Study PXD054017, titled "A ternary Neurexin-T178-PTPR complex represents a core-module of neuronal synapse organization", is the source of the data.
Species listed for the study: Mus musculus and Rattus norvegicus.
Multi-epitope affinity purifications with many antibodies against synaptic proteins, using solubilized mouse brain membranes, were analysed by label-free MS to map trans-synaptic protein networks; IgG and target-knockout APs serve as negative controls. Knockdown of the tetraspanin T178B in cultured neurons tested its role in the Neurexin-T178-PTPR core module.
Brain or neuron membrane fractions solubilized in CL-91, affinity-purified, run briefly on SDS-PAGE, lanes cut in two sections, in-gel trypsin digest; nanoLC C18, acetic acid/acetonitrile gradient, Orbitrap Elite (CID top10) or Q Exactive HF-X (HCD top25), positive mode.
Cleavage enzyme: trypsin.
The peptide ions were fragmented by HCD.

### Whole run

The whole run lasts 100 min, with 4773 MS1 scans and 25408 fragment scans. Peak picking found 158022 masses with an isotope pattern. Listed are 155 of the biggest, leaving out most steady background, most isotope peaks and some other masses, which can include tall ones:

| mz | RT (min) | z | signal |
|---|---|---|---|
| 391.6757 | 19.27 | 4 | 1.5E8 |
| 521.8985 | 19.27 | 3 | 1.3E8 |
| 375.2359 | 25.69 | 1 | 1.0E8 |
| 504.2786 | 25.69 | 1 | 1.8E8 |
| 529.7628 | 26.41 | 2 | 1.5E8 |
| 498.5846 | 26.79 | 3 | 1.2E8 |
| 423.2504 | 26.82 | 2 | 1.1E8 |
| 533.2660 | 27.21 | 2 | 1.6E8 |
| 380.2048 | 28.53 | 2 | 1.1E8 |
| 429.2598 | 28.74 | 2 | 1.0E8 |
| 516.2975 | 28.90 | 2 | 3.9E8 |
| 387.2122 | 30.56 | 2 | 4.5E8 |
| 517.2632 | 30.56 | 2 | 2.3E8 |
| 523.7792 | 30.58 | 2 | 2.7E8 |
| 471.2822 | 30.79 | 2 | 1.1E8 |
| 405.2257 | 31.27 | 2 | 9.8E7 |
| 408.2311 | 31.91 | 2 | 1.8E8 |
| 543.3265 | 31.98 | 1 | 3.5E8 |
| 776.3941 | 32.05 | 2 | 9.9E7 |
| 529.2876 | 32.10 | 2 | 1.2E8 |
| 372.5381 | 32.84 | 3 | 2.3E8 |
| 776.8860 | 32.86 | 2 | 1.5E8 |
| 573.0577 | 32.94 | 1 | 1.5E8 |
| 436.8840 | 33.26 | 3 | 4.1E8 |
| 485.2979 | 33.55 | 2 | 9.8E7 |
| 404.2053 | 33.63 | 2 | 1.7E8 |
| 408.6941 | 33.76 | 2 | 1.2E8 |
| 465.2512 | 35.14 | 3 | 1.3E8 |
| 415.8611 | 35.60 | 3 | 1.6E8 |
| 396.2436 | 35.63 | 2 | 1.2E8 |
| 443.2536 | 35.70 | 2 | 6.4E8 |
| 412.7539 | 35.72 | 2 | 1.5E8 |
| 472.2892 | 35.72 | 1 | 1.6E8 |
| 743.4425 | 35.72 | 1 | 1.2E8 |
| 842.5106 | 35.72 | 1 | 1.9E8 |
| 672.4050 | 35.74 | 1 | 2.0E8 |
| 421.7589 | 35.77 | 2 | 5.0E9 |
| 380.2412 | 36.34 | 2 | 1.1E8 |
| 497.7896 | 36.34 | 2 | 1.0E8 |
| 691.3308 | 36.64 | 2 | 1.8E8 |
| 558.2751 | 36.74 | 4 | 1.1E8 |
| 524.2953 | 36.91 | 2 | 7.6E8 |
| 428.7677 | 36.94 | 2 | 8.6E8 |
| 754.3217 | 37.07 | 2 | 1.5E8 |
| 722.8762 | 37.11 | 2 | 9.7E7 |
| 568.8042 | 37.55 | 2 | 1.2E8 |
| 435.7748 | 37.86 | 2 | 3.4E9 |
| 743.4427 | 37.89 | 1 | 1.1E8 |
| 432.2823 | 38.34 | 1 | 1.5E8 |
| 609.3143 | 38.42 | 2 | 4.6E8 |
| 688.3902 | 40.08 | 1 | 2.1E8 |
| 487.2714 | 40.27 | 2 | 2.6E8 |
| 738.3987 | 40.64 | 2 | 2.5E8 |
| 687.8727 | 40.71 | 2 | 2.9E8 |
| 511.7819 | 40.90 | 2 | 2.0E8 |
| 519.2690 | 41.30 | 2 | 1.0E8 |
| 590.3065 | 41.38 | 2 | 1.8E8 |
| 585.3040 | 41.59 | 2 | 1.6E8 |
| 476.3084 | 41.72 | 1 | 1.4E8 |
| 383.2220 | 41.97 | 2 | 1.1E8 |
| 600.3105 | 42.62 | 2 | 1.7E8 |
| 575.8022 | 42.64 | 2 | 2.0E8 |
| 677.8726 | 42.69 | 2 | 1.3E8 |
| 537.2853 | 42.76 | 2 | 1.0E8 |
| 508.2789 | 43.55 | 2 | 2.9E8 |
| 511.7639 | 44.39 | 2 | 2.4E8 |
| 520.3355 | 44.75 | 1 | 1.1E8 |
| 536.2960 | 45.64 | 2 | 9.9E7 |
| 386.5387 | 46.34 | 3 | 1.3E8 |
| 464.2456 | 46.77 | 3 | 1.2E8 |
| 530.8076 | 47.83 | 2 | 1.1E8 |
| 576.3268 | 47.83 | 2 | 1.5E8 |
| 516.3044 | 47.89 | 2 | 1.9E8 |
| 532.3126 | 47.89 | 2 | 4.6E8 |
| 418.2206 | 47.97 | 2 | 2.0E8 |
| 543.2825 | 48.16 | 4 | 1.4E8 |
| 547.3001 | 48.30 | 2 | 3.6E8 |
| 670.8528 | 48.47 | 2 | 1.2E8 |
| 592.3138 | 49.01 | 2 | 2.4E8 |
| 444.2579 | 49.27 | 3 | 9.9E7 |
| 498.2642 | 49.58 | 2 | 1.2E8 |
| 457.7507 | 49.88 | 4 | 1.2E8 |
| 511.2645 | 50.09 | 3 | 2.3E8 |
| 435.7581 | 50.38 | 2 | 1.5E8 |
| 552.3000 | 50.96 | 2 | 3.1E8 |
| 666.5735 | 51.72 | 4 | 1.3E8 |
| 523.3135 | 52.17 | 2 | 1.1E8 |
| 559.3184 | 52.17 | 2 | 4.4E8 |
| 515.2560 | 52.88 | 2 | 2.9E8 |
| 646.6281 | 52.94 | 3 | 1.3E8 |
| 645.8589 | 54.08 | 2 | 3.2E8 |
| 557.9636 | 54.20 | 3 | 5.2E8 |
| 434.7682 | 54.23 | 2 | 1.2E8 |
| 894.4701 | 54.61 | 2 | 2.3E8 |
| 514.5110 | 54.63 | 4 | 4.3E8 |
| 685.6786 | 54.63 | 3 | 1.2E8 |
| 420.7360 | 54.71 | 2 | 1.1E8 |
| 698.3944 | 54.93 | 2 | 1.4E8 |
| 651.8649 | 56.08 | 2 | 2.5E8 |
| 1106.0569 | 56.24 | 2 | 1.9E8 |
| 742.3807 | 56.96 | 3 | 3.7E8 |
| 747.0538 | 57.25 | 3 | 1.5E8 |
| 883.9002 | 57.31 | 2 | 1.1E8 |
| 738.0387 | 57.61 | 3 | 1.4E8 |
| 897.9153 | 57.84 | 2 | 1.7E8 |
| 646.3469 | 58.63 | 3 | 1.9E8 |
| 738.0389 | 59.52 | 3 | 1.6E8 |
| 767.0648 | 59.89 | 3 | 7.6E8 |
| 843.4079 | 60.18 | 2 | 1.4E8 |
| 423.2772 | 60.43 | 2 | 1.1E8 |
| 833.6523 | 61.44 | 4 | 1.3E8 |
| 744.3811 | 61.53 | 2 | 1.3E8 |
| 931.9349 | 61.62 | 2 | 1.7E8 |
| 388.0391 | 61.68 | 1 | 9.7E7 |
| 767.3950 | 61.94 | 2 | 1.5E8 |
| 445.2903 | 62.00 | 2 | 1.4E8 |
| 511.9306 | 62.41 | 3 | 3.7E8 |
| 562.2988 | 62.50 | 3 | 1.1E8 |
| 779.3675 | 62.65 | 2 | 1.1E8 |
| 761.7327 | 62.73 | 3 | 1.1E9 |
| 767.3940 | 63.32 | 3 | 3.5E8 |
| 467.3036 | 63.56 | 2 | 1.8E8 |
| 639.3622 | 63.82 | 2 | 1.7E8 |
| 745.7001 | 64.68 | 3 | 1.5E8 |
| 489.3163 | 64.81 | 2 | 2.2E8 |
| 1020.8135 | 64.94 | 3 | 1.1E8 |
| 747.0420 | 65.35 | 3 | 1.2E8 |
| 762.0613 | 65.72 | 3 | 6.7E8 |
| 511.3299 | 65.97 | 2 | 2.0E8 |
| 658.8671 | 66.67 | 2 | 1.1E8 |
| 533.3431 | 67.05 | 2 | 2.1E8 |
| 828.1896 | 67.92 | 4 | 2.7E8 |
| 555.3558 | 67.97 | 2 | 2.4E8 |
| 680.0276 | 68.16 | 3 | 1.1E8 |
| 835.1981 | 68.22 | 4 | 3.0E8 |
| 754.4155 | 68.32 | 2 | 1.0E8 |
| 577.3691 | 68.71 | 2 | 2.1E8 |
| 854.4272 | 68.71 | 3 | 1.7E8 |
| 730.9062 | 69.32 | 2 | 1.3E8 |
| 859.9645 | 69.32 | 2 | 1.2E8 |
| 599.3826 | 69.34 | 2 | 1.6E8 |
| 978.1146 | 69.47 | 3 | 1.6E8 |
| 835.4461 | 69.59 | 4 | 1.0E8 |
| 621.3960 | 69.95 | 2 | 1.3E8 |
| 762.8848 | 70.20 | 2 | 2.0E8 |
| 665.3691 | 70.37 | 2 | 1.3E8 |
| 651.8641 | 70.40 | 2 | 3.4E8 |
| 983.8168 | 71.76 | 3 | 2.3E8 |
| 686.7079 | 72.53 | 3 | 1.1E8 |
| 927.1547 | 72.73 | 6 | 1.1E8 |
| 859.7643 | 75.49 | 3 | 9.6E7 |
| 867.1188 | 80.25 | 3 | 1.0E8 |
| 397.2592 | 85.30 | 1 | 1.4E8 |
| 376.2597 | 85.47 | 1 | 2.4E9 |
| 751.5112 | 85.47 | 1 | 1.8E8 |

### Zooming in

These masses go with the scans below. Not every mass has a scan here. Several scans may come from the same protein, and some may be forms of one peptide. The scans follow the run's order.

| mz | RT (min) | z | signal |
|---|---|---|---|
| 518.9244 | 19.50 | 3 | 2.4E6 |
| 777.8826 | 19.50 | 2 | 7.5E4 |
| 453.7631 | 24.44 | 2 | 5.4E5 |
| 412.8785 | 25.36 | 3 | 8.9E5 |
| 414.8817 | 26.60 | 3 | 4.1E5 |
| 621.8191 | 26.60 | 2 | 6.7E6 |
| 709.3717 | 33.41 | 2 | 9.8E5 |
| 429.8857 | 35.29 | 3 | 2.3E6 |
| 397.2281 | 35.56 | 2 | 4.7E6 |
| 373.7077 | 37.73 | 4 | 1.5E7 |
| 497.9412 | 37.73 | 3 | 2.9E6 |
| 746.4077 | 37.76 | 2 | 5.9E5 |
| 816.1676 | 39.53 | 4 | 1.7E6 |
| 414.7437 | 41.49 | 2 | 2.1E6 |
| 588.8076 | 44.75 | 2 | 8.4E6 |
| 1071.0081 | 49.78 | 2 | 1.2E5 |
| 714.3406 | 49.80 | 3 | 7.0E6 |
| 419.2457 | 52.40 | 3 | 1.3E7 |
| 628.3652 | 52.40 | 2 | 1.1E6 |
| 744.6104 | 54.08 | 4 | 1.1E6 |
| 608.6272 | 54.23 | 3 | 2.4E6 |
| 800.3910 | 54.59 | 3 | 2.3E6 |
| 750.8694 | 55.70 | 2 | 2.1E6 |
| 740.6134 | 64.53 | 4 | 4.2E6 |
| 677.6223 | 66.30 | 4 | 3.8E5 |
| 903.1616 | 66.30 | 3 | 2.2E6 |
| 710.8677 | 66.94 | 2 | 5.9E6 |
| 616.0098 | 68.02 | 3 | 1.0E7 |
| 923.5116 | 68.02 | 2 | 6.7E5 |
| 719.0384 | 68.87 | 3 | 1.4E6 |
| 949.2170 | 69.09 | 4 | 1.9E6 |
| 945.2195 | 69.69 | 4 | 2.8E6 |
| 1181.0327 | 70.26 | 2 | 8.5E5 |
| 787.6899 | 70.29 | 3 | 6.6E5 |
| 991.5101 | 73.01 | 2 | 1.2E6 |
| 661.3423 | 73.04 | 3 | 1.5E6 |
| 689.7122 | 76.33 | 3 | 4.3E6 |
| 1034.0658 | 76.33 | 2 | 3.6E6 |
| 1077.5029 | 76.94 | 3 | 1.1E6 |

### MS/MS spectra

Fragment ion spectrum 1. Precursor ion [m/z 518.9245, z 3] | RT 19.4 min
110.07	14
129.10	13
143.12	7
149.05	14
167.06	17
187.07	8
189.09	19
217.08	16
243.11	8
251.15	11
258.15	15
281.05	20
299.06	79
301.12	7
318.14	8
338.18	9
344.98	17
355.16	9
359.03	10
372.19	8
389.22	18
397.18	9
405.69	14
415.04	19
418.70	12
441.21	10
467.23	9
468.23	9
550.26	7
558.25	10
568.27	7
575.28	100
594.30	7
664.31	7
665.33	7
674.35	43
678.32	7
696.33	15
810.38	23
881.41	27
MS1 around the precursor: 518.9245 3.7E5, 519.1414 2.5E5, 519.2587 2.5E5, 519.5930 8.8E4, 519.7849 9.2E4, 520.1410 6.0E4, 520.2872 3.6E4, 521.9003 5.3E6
Proposed peptide: SELHTQNAVGENQK
Estimated probability: 0.99
Labelled peaks: immonium H 110.07; y1-H2O 129.10; internal GE 187.07; a2 189.09; b2 217.08; internal QN 243.11; internal LH 251.15; y2-NH3 258.15; internal GEN 301.12; y3-NH3 372.19; y3 389.22; b7-NH3^2 397.18; b7^2 405.69; b8^2 441.21; b4 467.23; b5-H2O 550.26; y5-NH3 558.25; b5 568.27; y5 575.28; y6 674.35; b6-H2O 678.32; b6 696.33; b7 810.38; b8 881.41

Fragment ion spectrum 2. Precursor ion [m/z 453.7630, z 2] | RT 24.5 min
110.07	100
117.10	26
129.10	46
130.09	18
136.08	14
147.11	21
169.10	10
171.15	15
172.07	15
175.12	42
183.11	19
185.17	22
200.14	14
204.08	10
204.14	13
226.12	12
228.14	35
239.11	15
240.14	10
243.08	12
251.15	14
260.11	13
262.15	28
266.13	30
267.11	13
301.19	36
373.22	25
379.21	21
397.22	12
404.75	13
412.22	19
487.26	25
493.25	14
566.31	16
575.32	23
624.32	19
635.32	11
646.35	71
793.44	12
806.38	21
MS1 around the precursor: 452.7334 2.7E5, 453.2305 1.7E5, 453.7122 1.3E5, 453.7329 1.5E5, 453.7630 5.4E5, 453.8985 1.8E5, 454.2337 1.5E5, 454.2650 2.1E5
Proposed peptide: LNLHQPGK
Estimated probability: 0.99
Labelled peaks: immonium H 110.07; y1-H2O 129.10; y1-NH3 130.09; y1 147.11; a2 200.14; y2 204.14; b2 228.14; y3 301.19; internal LHQ 379.21; y7^2 397.22; y4-NH3 412.22; internal NLHQ 493.25; y5 566.31; y7 793.44

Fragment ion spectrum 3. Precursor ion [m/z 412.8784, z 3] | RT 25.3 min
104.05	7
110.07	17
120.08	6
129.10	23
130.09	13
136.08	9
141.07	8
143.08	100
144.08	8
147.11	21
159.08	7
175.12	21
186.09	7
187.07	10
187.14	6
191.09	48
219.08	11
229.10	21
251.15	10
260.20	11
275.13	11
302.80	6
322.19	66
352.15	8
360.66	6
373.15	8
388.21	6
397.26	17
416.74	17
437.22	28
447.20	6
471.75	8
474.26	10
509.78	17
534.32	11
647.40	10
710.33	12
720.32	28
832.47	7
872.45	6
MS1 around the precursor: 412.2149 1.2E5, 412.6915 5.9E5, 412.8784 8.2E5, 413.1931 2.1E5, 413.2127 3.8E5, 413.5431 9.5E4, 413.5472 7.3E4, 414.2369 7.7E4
Proposed peptide: SMADGQLHHIK
Estimated probability: 0.50
Could also be: SMADGQLHHLK (0.50)
Labelled peaks under the best match: immonium M 104.05; immonium H 110.07; y1-H2O 129.10; y1-NH3 130.09; y1 147.11; a2 191.09; b2 219.08; y2 260.20; internal LHH 388.21; y3 397.26; y7^2 416.74; y8^2 474.26; y9^2 509.78; y4 534.32; y5 647.40; y7 832.47

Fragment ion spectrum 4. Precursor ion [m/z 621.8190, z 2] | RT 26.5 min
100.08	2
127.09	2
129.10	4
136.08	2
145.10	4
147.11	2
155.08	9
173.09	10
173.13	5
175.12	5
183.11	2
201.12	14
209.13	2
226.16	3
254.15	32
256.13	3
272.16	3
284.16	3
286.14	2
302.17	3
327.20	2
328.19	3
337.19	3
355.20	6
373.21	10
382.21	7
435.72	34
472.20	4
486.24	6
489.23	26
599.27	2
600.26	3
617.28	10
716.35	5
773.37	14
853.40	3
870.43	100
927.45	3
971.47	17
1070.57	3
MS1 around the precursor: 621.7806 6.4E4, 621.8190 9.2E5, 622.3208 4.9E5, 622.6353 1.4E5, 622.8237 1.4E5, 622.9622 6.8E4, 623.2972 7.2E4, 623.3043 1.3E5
Proposed peptide: ATVTPGVQPGC[Carbamidomethyl]R
Estimated probability: 0.99
Labelled peaks: a2 145.10; b2-H2O 155.08; b2 173.09; internal TV-CO 173.13; y1 175.12; internal TV-H2O 183.11; internal TV 201.12; b3-H2O 254.15; internal TPG 256.13; b3 272.16; internal TVT-H2O 284.16; internal TVT 302.17; b4-H2O 355.20; b4 373.21; internal PGVQ 382.21; y8^2 435.72; y4-NH3 472.20; y9^2 486.24; y4 489.23; y5-NH3 600.26; y5 617.28; y6 716.35; y7 773.37; y8-NH3 853.40; y8 870.43; y9 971.47

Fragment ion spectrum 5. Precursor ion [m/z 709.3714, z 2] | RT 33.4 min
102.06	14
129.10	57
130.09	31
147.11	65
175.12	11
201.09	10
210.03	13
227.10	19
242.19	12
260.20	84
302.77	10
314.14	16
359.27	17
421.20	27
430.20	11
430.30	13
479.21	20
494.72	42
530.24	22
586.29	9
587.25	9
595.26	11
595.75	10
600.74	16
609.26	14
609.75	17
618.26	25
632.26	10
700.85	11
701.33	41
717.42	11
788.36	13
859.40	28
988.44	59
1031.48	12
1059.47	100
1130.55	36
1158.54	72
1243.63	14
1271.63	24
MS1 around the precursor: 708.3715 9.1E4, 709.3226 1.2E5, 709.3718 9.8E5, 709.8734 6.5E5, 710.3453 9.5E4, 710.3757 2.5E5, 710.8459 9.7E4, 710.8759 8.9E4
Proposed peptide: RSENVDSAEAVLK
Estimated probability: 0.99
Labelled peaks: immonium E 102.06; y1-H2O 129.10; y1-NH3 130.09; y1 147.11; internal AE 201.09; y2-H2O 242.19; y2 260.20; y3 359.27; b8-H2O^2 421.20; b8^2 430.20; y4 430.30; b9^2 494.72; b10^2 530.24; b5 586.29; precursor-NH3^2 700.85; b6 701.33; y7 717.42; b7 788.36; b8 859.40; b9 988.44; a10 1031.48; b10 1059.47; a11 1130.55; b11 1158.54; a12 1243.63; b12 1271.63

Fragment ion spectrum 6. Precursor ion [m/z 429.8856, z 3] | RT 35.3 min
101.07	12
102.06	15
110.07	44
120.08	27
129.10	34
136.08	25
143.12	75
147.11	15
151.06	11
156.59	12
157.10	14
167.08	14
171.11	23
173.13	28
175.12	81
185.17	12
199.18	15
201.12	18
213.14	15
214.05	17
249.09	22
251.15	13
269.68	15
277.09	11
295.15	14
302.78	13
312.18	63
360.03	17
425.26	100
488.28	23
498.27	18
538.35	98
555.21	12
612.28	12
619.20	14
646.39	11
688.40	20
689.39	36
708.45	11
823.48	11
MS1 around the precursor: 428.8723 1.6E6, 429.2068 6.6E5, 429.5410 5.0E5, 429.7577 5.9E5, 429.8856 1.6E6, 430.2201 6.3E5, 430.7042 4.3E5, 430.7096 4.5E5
Proposed peptide: TM[Oxidation]ESDGILLHR
Estimated probability: 0.99
Labelled peaks: immonium E 102.06; immonium H 110.07; internal GI-CO 143.12; y2^2 156.59; internal GI 171.11; y1 175.12; y3^2 213.14; b2 249.09; internal LH 251.15; y4^2 269.68; internal M[Oxidation]E 277.09; y2-NH3 295.15; y2 312.18; y3 425.26; y4 538.35; b6-H2O 619.20; y6 708.45; y7 823.48

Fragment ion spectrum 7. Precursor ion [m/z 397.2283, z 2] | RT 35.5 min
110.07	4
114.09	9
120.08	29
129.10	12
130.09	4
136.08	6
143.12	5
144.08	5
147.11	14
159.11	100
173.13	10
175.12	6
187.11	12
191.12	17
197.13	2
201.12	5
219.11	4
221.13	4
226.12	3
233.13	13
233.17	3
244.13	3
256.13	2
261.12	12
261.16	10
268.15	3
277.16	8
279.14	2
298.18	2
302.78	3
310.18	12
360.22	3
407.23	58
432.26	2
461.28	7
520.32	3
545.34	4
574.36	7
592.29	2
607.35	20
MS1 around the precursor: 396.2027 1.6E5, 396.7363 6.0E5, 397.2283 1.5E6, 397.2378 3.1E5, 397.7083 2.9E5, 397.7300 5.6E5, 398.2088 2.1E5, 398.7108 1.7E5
Proposed peptide: SVSLPYK
Estimated probability: 0.99
Labelled peaks: y1-H2O 129.10; y1-NH3 130.09; immonium Y 136.08; y1 147.11; a2 159.11; internal SL-CO 173.13; b2 187.11; internal SL 201.12; internal PY-CO 233.13; b3-H2O 256.13; internal PY 261.12; internal SLP 298.18; y2 310.18; y3 407.23; y4 520.32; y5 607.35

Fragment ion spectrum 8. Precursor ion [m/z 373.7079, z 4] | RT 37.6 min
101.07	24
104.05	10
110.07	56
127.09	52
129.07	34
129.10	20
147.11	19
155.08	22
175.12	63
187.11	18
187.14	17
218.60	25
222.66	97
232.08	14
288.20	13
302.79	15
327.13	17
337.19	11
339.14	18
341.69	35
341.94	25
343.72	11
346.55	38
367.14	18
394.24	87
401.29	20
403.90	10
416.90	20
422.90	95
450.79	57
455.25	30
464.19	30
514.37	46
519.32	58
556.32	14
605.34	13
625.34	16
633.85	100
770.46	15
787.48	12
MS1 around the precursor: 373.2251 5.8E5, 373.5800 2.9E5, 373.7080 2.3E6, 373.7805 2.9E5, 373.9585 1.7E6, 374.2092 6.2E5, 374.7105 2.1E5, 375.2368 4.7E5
Proposed peptide: AGPGGDHITLELRR
Estimated probability: 0.99
Labelled peaks: a2 101.07; immonium H 110.07; internal GP-CO 127.09; b2 129.07; internal GP 155.08; y1 175.12; y3^2 222.66; internal PGGD 327.13; y12^4 341.69; y12^4+i 341.94; y5^2 343.72; y8^3 346.55; internal GGDH 367.14; y6^2 394.24; y10^3 403.90; y11^3 422.90; y7^2 450.79; y12^3 455.25; internal PGGDH 464.19; y8^2 519.32; y4-NH3 556.32; y10^2 605.34; y11-NH3^2 625.34; y11^2 633.85; y6-NH3 770.46; y6 787.48

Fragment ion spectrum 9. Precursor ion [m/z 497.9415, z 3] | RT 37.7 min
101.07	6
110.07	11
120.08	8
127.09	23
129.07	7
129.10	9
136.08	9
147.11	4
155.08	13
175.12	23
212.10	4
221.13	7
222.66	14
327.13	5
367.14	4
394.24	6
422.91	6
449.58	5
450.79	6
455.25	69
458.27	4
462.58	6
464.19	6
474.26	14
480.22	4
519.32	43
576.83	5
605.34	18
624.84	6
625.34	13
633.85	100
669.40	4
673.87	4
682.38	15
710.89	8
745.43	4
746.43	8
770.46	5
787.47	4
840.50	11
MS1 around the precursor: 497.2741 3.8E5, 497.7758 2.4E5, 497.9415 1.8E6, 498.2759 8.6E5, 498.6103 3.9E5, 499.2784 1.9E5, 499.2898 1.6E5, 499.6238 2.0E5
Same neutral mass as scan 8, at another charge and at about the same time. Shared peaks include that scan's y3^2, y6^2, y7^2, y8^2, y10^2, y11^2, y11^3 and y12^3.
Proposed peptide: AGPGGDHITLELRR
Estimated probability: 0.99
Labelled peaks: a2 101.07; immonium H 110.07; internal GP-CO 127.09; b2 129.07; internal GP 155.08; y1 175.12; internal GPG 212.10; y3^2 222.66; internal PGGD 327.13; internal GGDH 367.14; y6^2 394.24; y11^3 422.91; y7^2 450.79; y12^3 455.25; internal PGGDH 464.19; y13^3 474.26; y8^2 519.32; y9^2 576.83; y10^2 605.34; y11-H2O^2 624.84; y11-NH3^2 625.34; y11^2 633.85; y5-NH3 669.40; y12-NH3^2 673.87; y12^2 682.38; y13^2 710.89; y6-NH3 770.46

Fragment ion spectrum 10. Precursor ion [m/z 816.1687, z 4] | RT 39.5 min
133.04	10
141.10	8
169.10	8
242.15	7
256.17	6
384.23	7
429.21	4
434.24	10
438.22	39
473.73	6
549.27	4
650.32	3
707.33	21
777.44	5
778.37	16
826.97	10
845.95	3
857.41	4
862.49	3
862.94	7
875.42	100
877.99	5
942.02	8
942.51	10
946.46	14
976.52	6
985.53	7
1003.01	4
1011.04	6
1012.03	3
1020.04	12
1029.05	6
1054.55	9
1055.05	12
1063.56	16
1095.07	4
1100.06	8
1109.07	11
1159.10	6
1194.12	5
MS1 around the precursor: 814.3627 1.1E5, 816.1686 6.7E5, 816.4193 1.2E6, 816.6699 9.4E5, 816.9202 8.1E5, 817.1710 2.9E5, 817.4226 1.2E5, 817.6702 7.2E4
Proposed peptide: AALQPGRPAPVTVTGHVTESSC[Carbamidomethyl]VAPAGTDATSR
Estimated probability: 0.99
Labelled peaks: immonium C(cam) 133.04; internal PA-CO 141.10; internal PA 169.10; internal LQ 242.15; b3 256.17; b4 384.23; y9-H2O^2 429.21; y4 434.24; y9^2 438.22; y10^2 473.73; y5 549.27; y6 650.32; y7 707.33; b16^2 777.44; y8 778.37; b17^2 826.97; y9-H2O 857.41; b9 862.49; y9 875.42; b19^2 942.02; b10-NH3 942.51; y10 946.46; b20-H2O^2 976.52; b20^2 985.53; b21-H2O^2 1020.04; b21^2 1029.05; b22-H2O^2 1100.06; b22^2 1109.07; b24^2 1194.12

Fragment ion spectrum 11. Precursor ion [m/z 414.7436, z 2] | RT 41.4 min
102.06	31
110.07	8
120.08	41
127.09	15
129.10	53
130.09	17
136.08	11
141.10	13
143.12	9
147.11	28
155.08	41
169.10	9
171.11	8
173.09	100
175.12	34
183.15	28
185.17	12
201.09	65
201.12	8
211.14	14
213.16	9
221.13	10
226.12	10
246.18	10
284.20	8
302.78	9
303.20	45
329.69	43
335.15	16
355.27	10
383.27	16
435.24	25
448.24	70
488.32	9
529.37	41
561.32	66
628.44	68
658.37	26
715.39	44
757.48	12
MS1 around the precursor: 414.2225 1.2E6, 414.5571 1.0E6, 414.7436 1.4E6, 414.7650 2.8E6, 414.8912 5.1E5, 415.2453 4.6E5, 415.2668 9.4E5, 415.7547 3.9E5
Proposed peptide: LGPLLC[Carbamidomethyl]R
Estimated probability: 0.99
Labelled peaks: a2 143.12; b2 171.11; y1 175.12; y5^2 329.69; y2 335.15; y3 448.24; y4 561.32; y5 658.37; y6 715.39

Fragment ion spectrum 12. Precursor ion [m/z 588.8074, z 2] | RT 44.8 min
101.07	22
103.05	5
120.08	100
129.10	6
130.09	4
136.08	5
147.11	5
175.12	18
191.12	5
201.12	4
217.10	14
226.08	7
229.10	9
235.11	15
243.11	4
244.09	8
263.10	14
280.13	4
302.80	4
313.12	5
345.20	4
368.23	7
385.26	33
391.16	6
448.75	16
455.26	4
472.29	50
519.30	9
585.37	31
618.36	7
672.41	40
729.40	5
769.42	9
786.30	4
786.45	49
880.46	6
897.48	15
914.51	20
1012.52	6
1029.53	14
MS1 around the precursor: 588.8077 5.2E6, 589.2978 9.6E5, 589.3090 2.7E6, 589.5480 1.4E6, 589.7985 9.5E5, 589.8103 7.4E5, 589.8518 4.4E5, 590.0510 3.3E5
Proposed peptide: FDQNSLSPIR
Estimated probability: 0.99
Labelled peaks: immonium Q 101.07; immonium F 120.08; y1 175.12; internal SL 201.12; a2 235.11; internal QN 243.11; internal DQ 244.09; b2 263.10; y3-NH3 368.23; y3 385.26; b3 391.16; y8-H2O^2 448.75; y4-NH3 455.26; y4 472.29; y5 585.37; y6 672.41; y7-NH3 769.42; y7 786.45; y8-NH3 897.48; y8 914.51; y9-NH3 1012.52; y9 1029.53

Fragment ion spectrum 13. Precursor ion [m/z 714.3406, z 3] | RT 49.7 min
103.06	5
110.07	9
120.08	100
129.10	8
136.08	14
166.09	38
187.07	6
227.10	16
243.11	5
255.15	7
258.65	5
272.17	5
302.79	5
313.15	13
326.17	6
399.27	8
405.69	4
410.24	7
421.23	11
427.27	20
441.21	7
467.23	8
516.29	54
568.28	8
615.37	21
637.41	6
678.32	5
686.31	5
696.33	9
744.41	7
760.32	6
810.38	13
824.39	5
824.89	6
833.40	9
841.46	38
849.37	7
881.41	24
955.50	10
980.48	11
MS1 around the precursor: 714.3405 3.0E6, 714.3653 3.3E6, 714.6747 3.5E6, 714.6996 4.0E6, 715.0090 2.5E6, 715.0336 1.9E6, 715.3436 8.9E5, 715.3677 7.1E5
Relative to scan 1, this peptide measures about 586.25 Da heavier. The peaks in common include that scan's b4, b5, b6, b7, b7^2, b8 and b8^2.
Proposed peptide: SELHTQNAVGENQKEYFF
Estimated probability: 0.99
Labelled peaks: immonium H 110.07; immonium F 120.08; immonium Y 136.08; y1 166.09; internal GE 187.07; internal QN 243.11; y2 313.15; b7^2 405.69; b8^2 441.21; b4 467.23; b5 568.28; b6-H2O 678.32; b6 696.33; b7 810.38; b15-H2O^2 824.39; b15-NH3^2 824.89; b15^2 833.40; b8 881.41; b9 980.48
Likely also present: KANIPIM[Oxidation]DTGENPEVPFPR/3 at m/z 714.37, with y2 272.17; b4 427.27; y4 516.29; y5 615.37; b6 637.41; y6 744.41; y7 841.46; y8 955.50

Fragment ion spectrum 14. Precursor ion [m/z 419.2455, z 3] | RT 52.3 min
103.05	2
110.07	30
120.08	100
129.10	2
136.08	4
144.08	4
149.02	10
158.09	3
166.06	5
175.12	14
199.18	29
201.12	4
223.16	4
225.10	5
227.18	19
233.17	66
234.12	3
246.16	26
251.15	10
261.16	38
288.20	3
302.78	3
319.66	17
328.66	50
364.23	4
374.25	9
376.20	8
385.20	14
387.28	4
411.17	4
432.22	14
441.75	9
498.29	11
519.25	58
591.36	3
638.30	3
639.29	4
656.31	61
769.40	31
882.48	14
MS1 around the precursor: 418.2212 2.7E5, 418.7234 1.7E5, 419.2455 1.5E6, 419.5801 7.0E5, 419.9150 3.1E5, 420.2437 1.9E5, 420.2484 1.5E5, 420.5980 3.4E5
Proposed peptide: LFLLIHSGEAR
Estimated probability: 0.99
Labelled peaks: immonium H 110.07; immonium F 120.08; y1-NH3 158.09; y1 175.12; internal LL-CO 199.18; internal IH-CO 223.16; internal HS 225.10; internal LL 227.18; a2 233.17; y2 246.16; internal IH 251.15; b2 261.16; y6-H2O^2 319.66; y6^2 328.66; internal LIH 364.23; b3 374.25; y7-H2O^2 376.20; y7^2 385.20; internal HSGE 411.17; y4 432.22; y8^2 441.75; y9^2 498.29; y5 519.25; y6-H2O 638.30; y6-NH3 639.29; y6 656.31; y7 769.40; y8 882.48

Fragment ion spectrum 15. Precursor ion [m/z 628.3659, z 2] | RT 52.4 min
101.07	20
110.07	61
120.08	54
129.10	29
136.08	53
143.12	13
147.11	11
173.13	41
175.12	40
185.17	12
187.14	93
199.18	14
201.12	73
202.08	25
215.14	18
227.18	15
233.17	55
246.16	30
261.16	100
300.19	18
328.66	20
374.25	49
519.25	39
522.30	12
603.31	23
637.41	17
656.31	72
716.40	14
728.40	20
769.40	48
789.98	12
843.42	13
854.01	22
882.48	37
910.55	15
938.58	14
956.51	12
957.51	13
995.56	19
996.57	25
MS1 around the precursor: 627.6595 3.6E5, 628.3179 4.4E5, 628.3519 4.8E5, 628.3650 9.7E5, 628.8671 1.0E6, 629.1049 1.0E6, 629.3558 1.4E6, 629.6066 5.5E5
The same neutral mass as scan 14, at another charge and at about the same time. The peaks in common include scan 14's b3, y1, y2, y5, y6, y6^2, y7 and y8.
Proposed peptide: LFLLIHSGEAR
Estimated probability: 0.99
Labelled peaks: immonium H 110.07; immonium F 120.08; y1 175.12; internal LL-CO 199.18; internal LL 227.18; a2 233.17; y2 246.16; b2 261.16; y6^2 328.66; b3 374.25; y5 519.25; y6 656.31; y7 769.40; y8 882.48; y9 995.56

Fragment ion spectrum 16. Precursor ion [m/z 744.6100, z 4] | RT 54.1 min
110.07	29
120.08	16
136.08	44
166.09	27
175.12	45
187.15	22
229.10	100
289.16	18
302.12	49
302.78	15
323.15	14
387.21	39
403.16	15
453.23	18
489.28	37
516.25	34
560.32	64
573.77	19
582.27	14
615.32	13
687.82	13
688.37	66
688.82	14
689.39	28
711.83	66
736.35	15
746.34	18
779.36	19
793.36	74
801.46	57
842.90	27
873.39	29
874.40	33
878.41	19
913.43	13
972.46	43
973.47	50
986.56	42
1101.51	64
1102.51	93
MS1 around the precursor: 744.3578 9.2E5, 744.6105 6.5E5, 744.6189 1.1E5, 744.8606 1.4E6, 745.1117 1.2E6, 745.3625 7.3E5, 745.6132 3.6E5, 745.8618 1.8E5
Proposed peptide: NAHSENVHTGVFEYVASM[Oxidation]GQLQASINR
Estimated probability: 0.99
Labelled peaks: immonium H 110.07; immonium F 120.08; immonium Y 136.08; y1 175.12; y2 289.16; b3 323.15; y4 489.28; y5 560.32; b11^2 573.77; b13^2 711.83; b14^2 793.36; y7 801.46; b15^2 842.90; b16^2 878.41

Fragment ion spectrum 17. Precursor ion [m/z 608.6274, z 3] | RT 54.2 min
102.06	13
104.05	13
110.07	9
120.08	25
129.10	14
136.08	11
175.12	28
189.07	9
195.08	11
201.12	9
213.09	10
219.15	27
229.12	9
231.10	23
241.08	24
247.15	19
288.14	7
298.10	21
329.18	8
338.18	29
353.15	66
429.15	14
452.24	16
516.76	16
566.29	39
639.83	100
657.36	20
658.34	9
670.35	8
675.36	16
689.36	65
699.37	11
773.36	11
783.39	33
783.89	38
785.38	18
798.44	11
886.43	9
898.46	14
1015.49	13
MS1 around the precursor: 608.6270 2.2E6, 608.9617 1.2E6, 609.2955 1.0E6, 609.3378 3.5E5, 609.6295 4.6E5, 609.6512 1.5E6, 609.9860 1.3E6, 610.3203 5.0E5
Proposed peptide: EEGMVFVEIDENTRR
Estimated probability: 0.99
Labelled peaks: a1 102.06; immonium M 104.05; immonium F 120.08; y1 175.12; internal GM 189.07; internal VE-CO 201.12; internal VF-CO 219.15; internal VE 229.12; a2 231.10; b2-H2O 241.08; internal VF 247.15; internal GMV 288.14; b3-H2O 298.10; y5^2 338.18; b4-H2O 429.15; y7^2 452.24; y8^2 516.76; y9^2 566.29; y10^2 639.83; y5 675.36; y11^2 689.36; y6-NH3 773.36; y13^2 783.39; y13^2+i 783.89; y7-NH3 886.43; y8-NH3 1015.49

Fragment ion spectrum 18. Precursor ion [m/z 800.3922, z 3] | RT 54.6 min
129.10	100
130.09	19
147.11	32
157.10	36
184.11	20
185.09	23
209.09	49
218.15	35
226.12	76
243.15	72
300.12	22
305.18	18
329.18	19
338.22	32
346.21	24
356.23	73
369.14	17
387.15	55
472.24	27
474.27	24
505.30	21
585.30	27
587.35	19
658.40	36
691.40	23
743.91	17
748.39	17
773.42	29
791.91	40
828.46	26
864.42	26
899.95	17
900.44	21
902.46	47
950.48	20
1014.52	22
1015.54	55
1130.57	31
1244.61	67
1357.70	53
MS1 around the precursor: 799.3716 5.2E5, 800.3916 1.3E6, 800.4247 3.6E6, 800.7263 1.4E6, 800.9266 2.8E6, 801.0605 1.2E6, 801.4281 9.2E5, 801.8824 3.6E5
Proposed peptide: SPSDITAGAGLDDGQWHSVSLSAK
Estimated probability: 0.99
Labelled peaks: y1-H2O 129.10; y1-NH3 130.09; y1 147.11; a2 157.10; b2 185.09; y2 218.15; internal PSD 300.12; y3 305.18; b4-H2O 369.14; b4 387.15; y5 505.30; y7 691.40; y8 828.46; y17^2 864.42; y18^2 899.95; y18^2+i 900.44; y19^2 950.48

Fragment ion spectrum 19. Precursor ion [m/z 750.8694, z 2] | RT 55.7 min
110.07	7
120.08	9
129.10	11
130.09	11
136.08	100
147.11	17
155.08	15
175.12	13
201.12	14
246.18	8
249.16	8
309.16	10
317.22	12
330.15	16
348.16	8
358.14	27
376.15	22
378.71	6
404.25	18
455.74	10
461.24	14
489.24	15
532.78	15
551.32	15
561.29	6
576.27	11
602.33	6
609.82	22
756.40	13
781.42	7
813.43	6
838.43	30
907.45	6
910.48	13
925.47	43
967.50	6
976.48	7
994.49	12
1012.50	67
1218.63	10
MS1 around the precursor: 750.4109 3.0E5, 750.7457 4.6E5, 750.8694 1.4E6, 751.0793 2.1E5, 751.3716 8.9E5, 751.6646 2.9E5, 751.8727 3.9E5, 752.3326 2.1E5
Proposed peptide: [Gln->pyro-Glu]-QTYLSSGTEFSAVK
Estimated probability: 0.99
Labelled peaks: immonium F 120.08; y1-H2O 129.10; y1-NH3 130.09; immonium Y 136.08; y1 147.11; internal LS 201.12; y2 246.18; y3 317.22; a3 348.16; b3-H2O 358.14; b3 376.15; y4 404.25; a4 461.24; b4 489.24; y5 551.32; b5 576.27; y7 781.42; y8 838.43; y9-H2O 907.45; y9 925.47; y10-H2O 994.49; y10 1012.50
Likely also present: AAGPPTPGLGLVPGPGPGPGPGSVSR/3 at m/z 750.41, with y1 175.12; y6 602.33; y8 756.40; y9 813.43; y10 910.48; y11 967.50; y14 1218.63

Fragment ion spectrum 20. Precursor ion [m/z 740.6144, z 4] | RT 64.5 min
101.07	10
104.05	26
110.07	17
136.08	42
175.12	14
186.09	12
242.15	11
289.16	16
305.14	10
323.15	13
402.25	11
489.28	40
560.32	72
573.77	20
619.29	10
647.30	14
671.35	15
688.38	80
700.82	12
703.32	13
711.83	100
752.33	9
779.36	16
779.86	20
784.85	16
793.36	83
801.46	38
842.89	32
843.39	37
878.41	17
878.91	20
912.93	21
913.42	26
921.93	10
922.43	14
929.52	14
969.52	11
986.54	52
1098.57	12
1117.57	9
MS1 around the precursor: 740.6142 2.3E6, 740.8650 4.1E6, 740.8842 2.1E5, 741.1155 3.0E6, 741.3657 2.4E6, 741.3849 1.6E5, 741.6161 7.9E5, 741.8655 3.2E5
Against scan 16, the neutral mass is about 15.98 Da lighter. Shared peaks include that scan's b14^2, b15^2, b16^2, y1, y2, y4, y5 and y7.
Proposed peptide: NAHSENVHTGVFEYVASMGQLQASINR
Estimated probability: 0.99
Labelled peaks: immonium Q 101.07; immonium M 104.05; immonium H 110.07; immonium Y 136.08; y1 175.12; b2 186.09; internal QL 242.15; y2 289.16; b3-H2O 305.14; b3 323.15; y3 402.25; y4 489.28; y5 560.32; b11^2 573.77; b12^2 647.30; y6-NH3 671.35; y6 688.38; b13^2 711.83; b7 752.33; b14-NH3^2 784.85; b14^2 793.36; y7 801.46; b15^2 842.89; b15^2+i 843.39; b16^2 878.41; b16^2+i 878.91; b17-H2O^2 912.93; b17-NH3^2 913.42; b17^2 921.93; b17^2+i 922.43; y8 929.52; y9-NH3 969.52; y9 986.54; y10 1117.57

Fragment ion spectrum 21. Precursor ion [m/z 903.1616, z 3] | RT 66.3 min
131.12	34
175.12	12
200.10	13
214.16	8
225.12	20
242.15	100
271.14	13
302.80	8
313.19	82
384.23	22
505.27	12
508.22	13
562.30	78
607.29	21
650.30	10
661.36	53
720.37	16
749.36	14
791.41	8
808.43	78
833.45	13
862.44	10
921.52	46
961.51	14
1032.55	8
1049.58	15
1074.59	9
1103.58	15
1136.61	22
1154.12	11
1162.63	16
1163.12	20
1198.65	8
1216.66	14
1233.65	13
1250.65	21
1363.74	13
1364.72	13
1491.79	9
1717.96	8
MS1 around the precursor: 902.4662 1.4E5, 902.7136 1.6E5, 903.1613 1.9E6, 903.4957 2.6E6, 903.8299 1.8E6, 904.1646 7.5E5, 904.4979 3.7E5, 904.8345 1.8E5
Proposed peptide: IQAAPTDGHVLLQLNSQLFVGGTATR
Estimated probability: 0.99
Labelled peaks: y1 175.12; internal QA 200.10; a2 214.16; b2-NH3 225.12; b2 242.15; internal QAA 271.14; b3 313.19; b4 384.23; y5 505.27; internal PTDGH 508.22; y6 562.30; internal PTDGHV 607.29; y7 661.36; y8-NH3 791.41; y8 808.43; y9 921.52; y10-NH3 1032.55; y10 1049.58; b11 1103.58; y11 1136.61; y22-NH3^2 1154.12; y22^2 1162.63; b12-H2O 1198.65; b12 1216.66; y24^2 1233.65; y12 1250.65; y13 1363.74; y14 1491.79; y16 1717.96

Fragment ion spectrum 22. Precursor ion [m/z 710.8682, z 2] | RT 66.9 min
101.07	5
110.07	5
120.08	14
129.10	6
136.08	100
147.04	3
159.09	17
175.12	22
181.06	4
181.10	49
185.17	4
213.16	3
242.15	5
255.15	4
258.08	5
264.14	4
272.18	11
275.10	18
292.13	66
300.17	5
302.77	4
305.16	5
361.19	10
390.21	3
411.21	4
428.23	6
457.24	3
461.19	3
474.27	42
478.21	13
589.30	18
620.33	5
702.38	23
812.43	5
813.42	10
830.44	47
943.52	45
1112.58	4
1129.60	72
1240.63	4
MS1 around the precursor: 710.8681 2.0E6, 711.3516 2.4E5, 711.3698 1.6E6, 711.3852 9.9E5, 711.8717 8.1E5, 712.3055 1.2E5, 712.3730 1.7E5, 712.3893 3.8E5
Proposed peptide: YQWLQIDLGER
Estimated probability: 0.99
Labelled peaks: immonium Q 101.07; immonium Y 136.08; immonium W 159.09; y1 175.12; internal LQ 242.15; a2 264.14; internal WL-CO 272.18; b2-NH3 275.10; b2 292.13; internal WL 300.17; y3 361.19; internal QWL 428.23; y4-NH3 457.24; b3-NH3 461.19; y4 474.27; b3 478.21; y5 589.30; y10-H2O^2 620.33; y6 702.38; y7-H2O 812.43; y7-NH3 813.42; y7 830.44; y8 943.52; y9-NH3 1112.58; y9 1129.60; y10-NH3 1240.63

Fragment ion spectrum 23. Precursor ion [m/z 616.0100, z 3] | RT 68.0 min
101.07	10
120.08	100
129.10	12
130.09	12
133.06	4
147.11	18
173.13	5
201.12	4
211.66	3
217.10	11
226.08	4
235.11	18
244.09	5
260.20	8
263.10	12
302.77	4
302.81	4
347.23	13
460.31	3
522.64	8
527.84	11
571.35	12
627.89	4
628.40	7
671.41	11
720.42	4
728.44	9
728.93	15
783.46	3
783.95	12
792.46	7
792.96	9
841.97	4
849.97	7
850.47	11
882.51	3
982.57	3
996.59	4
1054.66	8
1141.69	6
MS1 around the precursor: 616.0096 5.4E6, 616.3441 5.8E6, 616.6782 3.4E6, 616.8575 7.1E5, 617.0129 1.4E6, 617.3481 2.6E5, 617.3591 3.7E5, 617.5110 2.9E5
Relative to scan 12, this peptide measures about 669.41 Da heavier. Shared peaks include scan 12's b2. Moved by the same mass: that scan's y3 to 1054.66 (y9 here), y4 to 1141.69 (y10 here).
Proposed peptide: FDQNSLSPIRDIISLK
Estimated probability: 0.99
Labelled peaks: immonium Q 101.07; immonium F 120.08; y1-H2O 129.10; y1-NH3 130.09; y1 147.11; internal SL-CO 173.13; internal SL 201.12; a2 235.11; internal DQ 244.09; y2 260.20; b2 263.10; y3 347.23; y4 460.31; y9^2 527.84; y10^2 571.35; y11^2 627.89; y12^2 671.41; y13^2 728.44; y13^2+i 728.93; y14-H2O^2 783.46; y14-NH3^2 783.95; y14^2 792.46; y14^2+i 792.96; y15^2 849.97; y15^2+i 850.47; y9 1054.66; y10 1141.69

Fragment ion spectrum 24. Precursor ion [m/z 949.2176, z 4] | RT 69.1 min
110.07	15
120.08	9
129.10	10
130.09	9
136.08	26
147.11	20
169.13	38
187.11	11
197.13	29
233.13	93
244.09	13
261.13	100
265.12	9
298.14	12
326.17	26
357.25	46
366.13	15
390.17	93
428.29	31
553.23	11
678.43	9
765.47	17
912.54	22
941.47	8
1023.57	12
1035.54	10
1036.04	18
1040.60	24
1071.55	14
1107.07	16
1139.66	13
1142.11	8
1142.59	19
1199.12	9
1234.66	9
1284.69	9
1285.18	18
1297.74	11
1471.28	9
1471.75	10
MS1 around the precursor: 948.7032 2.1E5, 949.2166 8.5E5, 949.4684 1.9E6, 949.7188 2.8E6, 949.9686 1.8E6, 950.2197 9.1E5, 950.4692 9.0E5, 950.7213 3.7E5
Proposed peptide: M[Oxidation]LEYSDVDQETALAAAHGFTGC[Carbamidomethyl]LSAVQFSHIAPLK
Estimated probability: 0.90
Labelled peaks: immonium H 110.07; immonium F 120.08; y1-H2O 129.10; y1-NH3 130.09; immonium Y 136.08; y1 147.11; b2-CH4SO 197.13; a2 233.13; internal DQ 244.09; b2 261.13; b3-CH4SO 326.17; y3 357.25; internal YSD 366.13; b3 390.17; y4 428.29; b4 553.23; y6 678.43; y7 765.47; y8 912.54; y9-NH3 1023.57; y19^2 1035.54; y19^2+i 1036.04; y9 1040.60; y10 1139.66; y25^2 1284.69; y12 1297.74

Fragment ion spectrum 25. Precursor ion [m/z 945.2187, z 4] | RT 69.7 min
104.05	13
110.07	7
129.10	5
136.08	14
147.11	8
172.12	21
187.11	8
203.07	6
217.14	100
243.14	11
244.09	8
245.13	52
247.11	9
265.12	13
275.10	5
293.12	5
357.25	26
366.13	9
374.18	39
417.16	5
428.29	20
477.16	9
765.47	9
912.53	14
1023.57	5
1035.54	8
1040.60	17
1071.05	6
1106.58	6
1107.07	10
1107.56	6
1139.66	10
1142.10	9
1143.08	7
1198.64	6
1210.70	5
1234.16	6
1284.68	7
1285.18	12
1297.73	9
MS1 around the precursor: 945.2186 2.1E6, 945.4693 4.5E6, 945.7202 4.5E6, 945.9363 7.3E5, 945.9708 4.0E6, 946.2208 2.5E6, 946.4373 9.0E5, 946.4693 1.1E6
Relative to scan 24, the neutral mass is about 16.00 Da lighter. The peaks in common include scan 24's y4, y7, y8, y9, y10, y12, y19^2 and y25^2. Moved by the same mass: scan 24's b2 to 245.13, b3 to 374.18.
Proposed peptide: MLEYSDVDQETALAAAHGFTGC[Carbamidomethyl]LSAVQFSHIAPLK
Estimated probability: 0.99
Labelled peaks: immonium M 104.05; immonium H 110.07; y1-H2O 129.10; immonium Y 136.08; y1 147.11; internal SD 203.07; a2 217.14; internal LE 243.14; internal DQ 244.09; b2 245.13; internal EY-CO 265.12; internal EY-H2O 275.10; internal EY 293.12; y3 357.25; internal YSD 366.13; b3 374.18; internal SDVD 417.16; y4 428.29; y7 765.47; y8 912.53; y9-NH3 1023.57; y19^2 1035.54; y9 1040.60; y20^2 1071.05; y21^2 1106.58; y10 1139.66; y22^2 1142.10; y23^2 1198.64; y11 1210.70; y24^2 1234.16; y25^2 1284.68; y25^2+i 1285.18; y12 1297.73

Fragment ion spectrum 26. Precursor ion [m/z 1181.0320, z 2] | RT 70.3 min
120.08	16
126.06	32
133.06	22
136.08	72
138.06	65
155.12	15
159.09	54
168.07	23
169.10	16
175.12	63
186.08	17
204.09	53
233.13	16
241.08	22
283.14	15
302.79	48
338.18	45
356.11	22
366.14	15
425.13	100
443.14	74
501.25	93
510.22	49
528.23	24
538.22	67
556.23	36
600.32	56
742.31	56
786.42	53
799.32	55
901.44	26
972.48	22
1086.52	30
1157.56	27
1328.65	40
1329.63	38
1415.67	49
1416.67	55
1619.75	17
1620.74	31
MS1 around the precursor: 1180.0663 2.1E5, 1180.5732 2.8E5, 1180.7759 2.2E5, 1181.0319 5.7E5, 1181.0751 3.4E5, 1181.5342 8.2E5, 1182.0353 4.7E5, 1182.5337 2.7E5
Proposed peptide: [Gln->pyro-Glu]-QEDSIWGFSGNANADSVVYYR
Estimated probability: 0.99
Labelled peaks: immonium F 120.08; immonium Y 136.08; immonium W 159.09; y1 175.12; b2 241.08; y2 338.18; b3 356.11; b4-H2O 425.13; b4 443.14; y3 501.25; a5 528.23; b5-H2O 538.22; b5 556.23; y4 600.32; b6 742.31; y6 786.42; b7 799.32; y7 901.44; y8 972.48; y9 1086.52; y10 1157.56; y15 1619.75; y15+i 1620.74

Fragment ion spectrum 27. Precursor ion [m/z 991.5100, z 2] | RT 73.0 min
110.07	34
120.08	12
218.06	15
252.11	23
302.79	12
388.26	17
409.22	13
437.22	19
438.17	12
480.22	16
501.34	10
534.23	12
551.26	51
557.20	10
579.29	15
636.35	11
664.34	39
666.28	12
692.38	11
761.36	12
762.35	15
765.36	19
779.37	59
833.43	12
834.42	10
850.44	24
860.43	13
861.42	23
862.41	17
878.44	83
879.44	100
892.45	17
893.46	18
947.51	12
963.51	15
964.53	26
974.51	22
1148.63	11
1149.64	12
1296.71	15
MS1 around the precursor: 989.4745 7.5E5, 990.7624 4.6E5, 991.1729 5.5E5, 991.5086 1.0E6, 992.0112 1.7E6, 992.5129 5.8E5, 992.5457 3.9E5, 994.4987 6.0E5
Proposed peptide: GC[Carbamidomethyl]LENLFYNGVDVIGLAK
Estimated probability: 0.60
Could also be: anything else (0.40)
Labelled peaks: immonium F 120.08; b2 218.06; y4 388.26; y5 501.34; b5-NH3 557.20; y11 1148.63; y11+i 1149.64

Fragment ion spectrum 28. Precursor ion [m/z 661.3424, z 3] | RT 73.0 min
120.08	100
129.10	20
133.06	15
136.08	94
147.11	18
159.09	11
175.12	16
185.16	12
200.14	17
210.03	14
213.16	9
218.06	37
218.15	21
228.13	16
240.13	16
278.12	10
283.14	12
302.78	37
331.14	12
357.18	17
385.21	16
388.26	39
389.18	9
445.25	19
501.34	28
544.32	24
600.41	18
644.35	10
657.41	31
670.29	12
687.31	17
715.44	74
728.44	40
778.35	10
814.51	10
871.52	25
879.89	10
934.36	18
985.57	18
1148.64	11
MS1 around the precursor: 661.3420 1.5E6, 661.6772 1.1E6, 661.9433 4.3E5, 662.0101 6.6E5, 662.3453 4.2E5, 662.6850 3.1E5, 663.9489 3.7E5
Proposed peptide: GC[Carbamidomethyl]LENLFYNGVDVIGLAK
Estimated probability: 0.99
Labelled peaks: immonium F 120.08; y1-H2O 129.10; immonium Y 136.08; y1 147.11; internal VI-CO 185.16; y2-H2O 200.14; internal VI 213.16; b2 218.06; y2 218.15; internal NL 228.13; internal YN 278.12; b3 331.14; internal LEN 357.18; internal DVIG 385.21; y4 388.26; y5 501.34; y6 600.41; b6-NH3 670.29; b6 687.31; y7 715.44; y8 814.51; y9 871.52; y10 985.57; y11 1148.64

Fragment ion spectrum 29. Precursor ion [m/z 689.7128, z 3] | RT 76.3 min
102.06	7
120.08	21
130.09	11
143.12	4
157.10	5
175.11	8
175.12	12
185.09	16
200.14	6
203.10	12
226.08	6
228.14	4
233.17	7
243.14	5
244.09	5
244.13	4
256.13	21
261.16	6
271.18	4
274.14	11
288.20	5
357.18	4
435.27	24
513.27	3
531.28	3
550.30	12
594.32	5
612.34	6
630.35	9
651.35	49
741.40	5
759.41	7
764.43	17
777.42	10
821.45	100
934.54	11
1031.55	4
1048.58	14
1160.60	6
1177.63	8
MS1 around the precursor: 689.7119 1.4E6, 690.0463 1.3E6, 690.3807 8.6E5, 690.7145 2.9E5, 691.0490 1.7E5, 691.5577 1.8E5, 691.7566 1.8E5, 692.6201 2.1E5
Proposed peptide: TTALSGVFLENLGITDFIR
Estimated probability: 0.99
Labelled peaks: immonium E 102.06; immonium F 120.08; internal GV 157.10; a2 175.11; b2-H2O 185.09; internal NL-CO 200.14; b2 203.10; internal EN-H2O 226.08; internal NL 228.14; internal FL-CO 233.17; internal LE 243.14; internal EN 244.09; internal SGV 244.13; b3-H2O 256.13; internal FL 261.16; y2-NH3 271.18; b3 274.14; y2 288.20; y3 435.27; b6-H2O 513.27; b6 531.28; y4 550.30; b7-H2O 612.34; b7 630.35; y5 651.35; b8-H2O 759.41; y6 764.43; b8 777.42; y7 821.45; y8 934.54; y9-NH3 1031.55; y9 1048.58; y10-NH3 1160.60; y10 1177.63

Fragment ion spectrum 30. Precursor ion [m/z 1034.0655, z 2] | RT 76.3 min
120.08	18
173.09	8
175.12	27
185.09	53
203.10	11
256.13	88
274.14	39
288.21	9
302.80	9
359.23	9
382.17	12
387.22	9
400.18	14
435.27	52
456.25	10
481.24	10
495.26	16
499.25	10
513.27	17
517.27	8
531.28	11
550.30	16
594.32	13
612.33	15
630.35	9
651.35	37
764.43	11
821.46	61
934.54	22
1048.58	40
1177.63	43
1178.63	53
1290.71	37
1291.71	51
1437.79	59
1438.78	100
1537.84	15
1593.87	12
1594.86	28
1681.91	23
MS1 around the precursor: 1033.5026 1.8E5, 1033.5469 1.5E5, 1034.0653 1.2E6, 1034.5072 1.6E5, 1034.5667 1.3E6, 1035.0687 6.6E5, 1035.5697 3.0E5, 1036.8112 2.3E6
The same neutral mass as scan 29, in a different charge state and at about the same time. Recurring here: scan 29's y3, y4, y5, y6, y7, y8, y9 and y10.
Proposed peptide: TTALSGVFLENLGITDFIR
Estimated probability: 0.99
Labelled peaks: immonium F 120.08; internal TA 173.09; y1 175.12; b2-H2O 185.09; b2 203.10; b3-H2O 256.13; b3 274.14; y2 288.21; a4 359.23; b4 387.22; y3 435.27; b5-H2O 456.25; b6-H2O 513.27; b6 531.28; y4 550.30; b7-H2O 612.33; b7 630.35; y5 651.35; y6 764.43; y7 821.46; y8 934.54; y9 1048.58; y10 1177.63; y10+i 1178.63; y11 1290.71; y11+i 1291.71; y12 1437.79; y12+i 1438.78; y14 1593.87

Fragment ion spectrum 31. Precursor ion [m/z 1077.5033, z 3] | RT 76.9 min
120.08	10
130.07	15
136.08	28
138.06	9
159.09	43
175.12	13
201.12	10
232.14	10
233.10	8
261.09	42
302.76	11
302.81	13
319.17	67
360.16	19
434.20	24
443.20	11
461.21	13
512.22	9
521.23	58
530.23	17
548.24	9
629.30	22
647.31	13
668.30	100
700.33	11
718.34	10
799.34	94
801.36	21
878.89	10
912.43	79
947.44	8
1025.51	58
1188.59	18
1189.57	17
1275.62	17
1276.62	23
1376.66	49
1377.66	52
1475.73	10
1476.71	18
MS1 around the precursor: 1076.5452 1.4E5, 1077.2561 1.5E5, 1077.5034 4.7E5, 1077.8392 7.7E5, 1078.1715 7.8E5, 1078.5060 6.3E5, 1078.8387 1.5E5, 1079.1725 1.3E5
Proposed peptide: MEVTSVATQGGYGSSNWVTSYLLMFSDSGR
Estimated probability: 0.99
Labelled peaks: immonium F 120.08; immonium Y 136.08; immonium W 159.09; y1 175.12; internal VT 201.12; y2 232.14; a2 233.10; b2 261.09; y3 319.17; b3 360.16; y4 434.20; b4-H2O 443.20; b4 461.21; y5 521.23; b5-H2O 530.23; b5 548.24; b6-H2O 629.30; b6 647.31; y6 668.30; b7-H2O 700.33; b7 718.34; y7 799.34; y8 912.43; y9 1025.51; y10 1188.59; y11 1275.62; y12 1376.66; y12+i 1377.66; y13 1475.73; y28-H2O^2 1476.71

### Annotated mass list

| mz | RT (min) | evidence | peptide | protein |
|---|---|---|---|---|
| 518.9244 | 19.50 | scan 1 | SELHTQNAVGENQK | Cntnap4 |
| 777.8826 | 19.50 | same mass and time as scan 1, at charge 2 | SELHTQNAVGENQK | Cntnap4 |
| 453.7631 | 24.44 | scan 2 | LNLHQPGK | Cntnap4 |
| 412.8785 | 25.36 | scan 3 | SMADGQLHHIK (I or L uncertain) | Cntnap4 |
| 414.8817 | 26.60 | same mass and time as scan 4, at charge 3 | ATVTPGVQPGC[Carbamidomethyl]R | Cntnap4 |
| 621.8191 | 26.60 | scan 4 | ATVTPGVQPGC[Carbamidomethyl]R | Cntnap4 |
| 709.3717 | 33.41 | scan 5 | RSENVDSAEAVLK | Cntnap4 |
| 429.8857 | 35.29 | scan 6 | TM[Oxidation]ESDGILLHR | Cntnap4 |
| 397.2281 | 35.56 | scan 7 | SVSLPYK | Cntnap4 |
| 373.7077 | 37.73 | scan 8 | AGPGGDHITLELRR | Cntnap4 |
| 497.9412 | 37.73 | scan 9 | AGPGGDHITLELRR | Cntnap4 |
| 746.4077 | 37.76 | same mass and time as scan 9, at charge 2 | AGPGGDHITLELRR | Cntnap4 |
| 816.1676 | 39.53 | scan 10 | AALQPGRPAPVTVTGHVTESSC[Carbamidomethyl]VAPAGTDATSR | Cntnap4 |
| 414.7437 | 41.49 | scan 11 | LGPLLC[Carbamidomethyl]R | Cntnap4 |
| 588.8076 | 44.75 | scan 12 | FDQNSLSPIR | Cntnap4 |
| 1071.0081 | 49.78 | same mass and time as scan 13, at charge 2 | SELHTQNAVGENQKEYFF | Cntnap4 |
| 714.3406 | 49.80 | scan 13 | SELHTQNAVGENQKEYFF | Cntnap4 |
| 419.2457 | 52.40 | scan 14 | LFLLIHSGEAR | Cntnap4 |
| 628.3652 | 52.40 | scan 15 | LFLLIHSGEAR | Cntnap4 |
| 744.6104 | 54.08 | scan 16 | NAHSENVHTGVFEYVASM[Oxidation]GQLQASINR | Cntnap4 |
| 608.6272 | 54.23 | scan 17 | EEGMVFVEIDENTRR | Cntnap4 |
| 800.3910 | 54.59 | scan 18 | SPSDITAGAGLDDGQWHSVSLSAK | Cntnap4 |
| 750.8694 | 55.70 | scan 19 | [Gln->pyro-Glu]-QTYLSSGTEFSAVK | Cntnap4 |
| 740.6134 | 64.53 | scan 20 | NAHSENVHTGVFEYVASMGQLQASINR | Cntnap4 |
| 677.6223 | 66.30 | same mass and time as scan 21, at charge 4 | IQAAPTDGHVLLQLNSQLFVGGTATR | Cntnap4 |
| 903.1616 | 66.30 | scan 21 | IQAAPTDGHVLLQLNSQLFVGGTATR | Cntnap4 |
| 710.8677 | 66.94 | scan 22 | YQWLQIDLGER | Cntnap4 |
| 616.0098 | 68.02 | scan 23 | FDQNSLSPIRDIISLK | Cntnap4 |
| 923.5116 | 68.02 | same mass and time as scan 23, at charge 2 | FDQNSLSPIRDIISLK | Cntnap4 |
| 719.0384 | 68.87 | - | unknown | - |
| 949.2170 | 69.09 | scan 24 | M[Oxidation]LEYSDVDQETALAAAHGFTGC[Carbamidomethyl]LSAVQFSHIAPLK | Cntnap4 |
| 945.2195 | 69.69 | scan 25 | MLEYSDVDQETALAAAHGFTGC[Carbamidomethyl]LSAVQFSHIAPLK | Cntnap4 |
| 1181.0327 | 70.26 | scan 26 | [Gln->pyro-Glu]-QEDSIWGFSGNANADSVVYYR | Cntnap4 |
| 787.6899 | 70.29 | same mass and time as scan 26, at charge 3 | [Gln->pyro-Glu]-QEDSIWGFSGNANADSVVYYR | Cntnap4 |
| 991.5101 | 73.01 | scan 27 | GC[Carbamidomethyl]LENLFYNGVDVIGLAK (uncertain) | Cntnap4, if the peptide is right |
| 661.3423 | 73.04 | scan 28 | GC[Carbamidomethyl]LENLFYNGVDVIGLAK | Cntnap4 |
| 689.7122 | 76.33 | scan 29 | TTALSGVFLENLGITDFIR | Cntnap4 |
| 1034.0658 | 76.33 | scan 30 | TTALSGVFLENLGITDFIR | Cntnap4 |
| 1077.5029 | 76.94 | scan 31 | MEVTSVATQGGYGSSNWVTSYLLMFSDSGR | Cntnap4 |

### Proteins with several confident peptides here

- Scans 1, 2, 3, 4, 5, 6, 7, 8, 9, 10, 11, 12, 13, 14, 15, 16, 17, 18, 19, 20, 21, 22, 23, 24, 25, 26, 28, 29, 30 and 31: 25 peptides of Contactin associated protein 4 (Predicted) (Cntnap4, A6IZC7, Rattus norvegicus). These scans cover residues 80-120, 127-147, 198-213, 216-240, 243-253, 323-329, 333-350, 432-463, 648-674, 782-788, 825-843, 901-926, 950-961, 1099-1109, 1113-1141, 1148-1215 and 1280-1310 of its 1310 residues. Scan 27 may belong here too.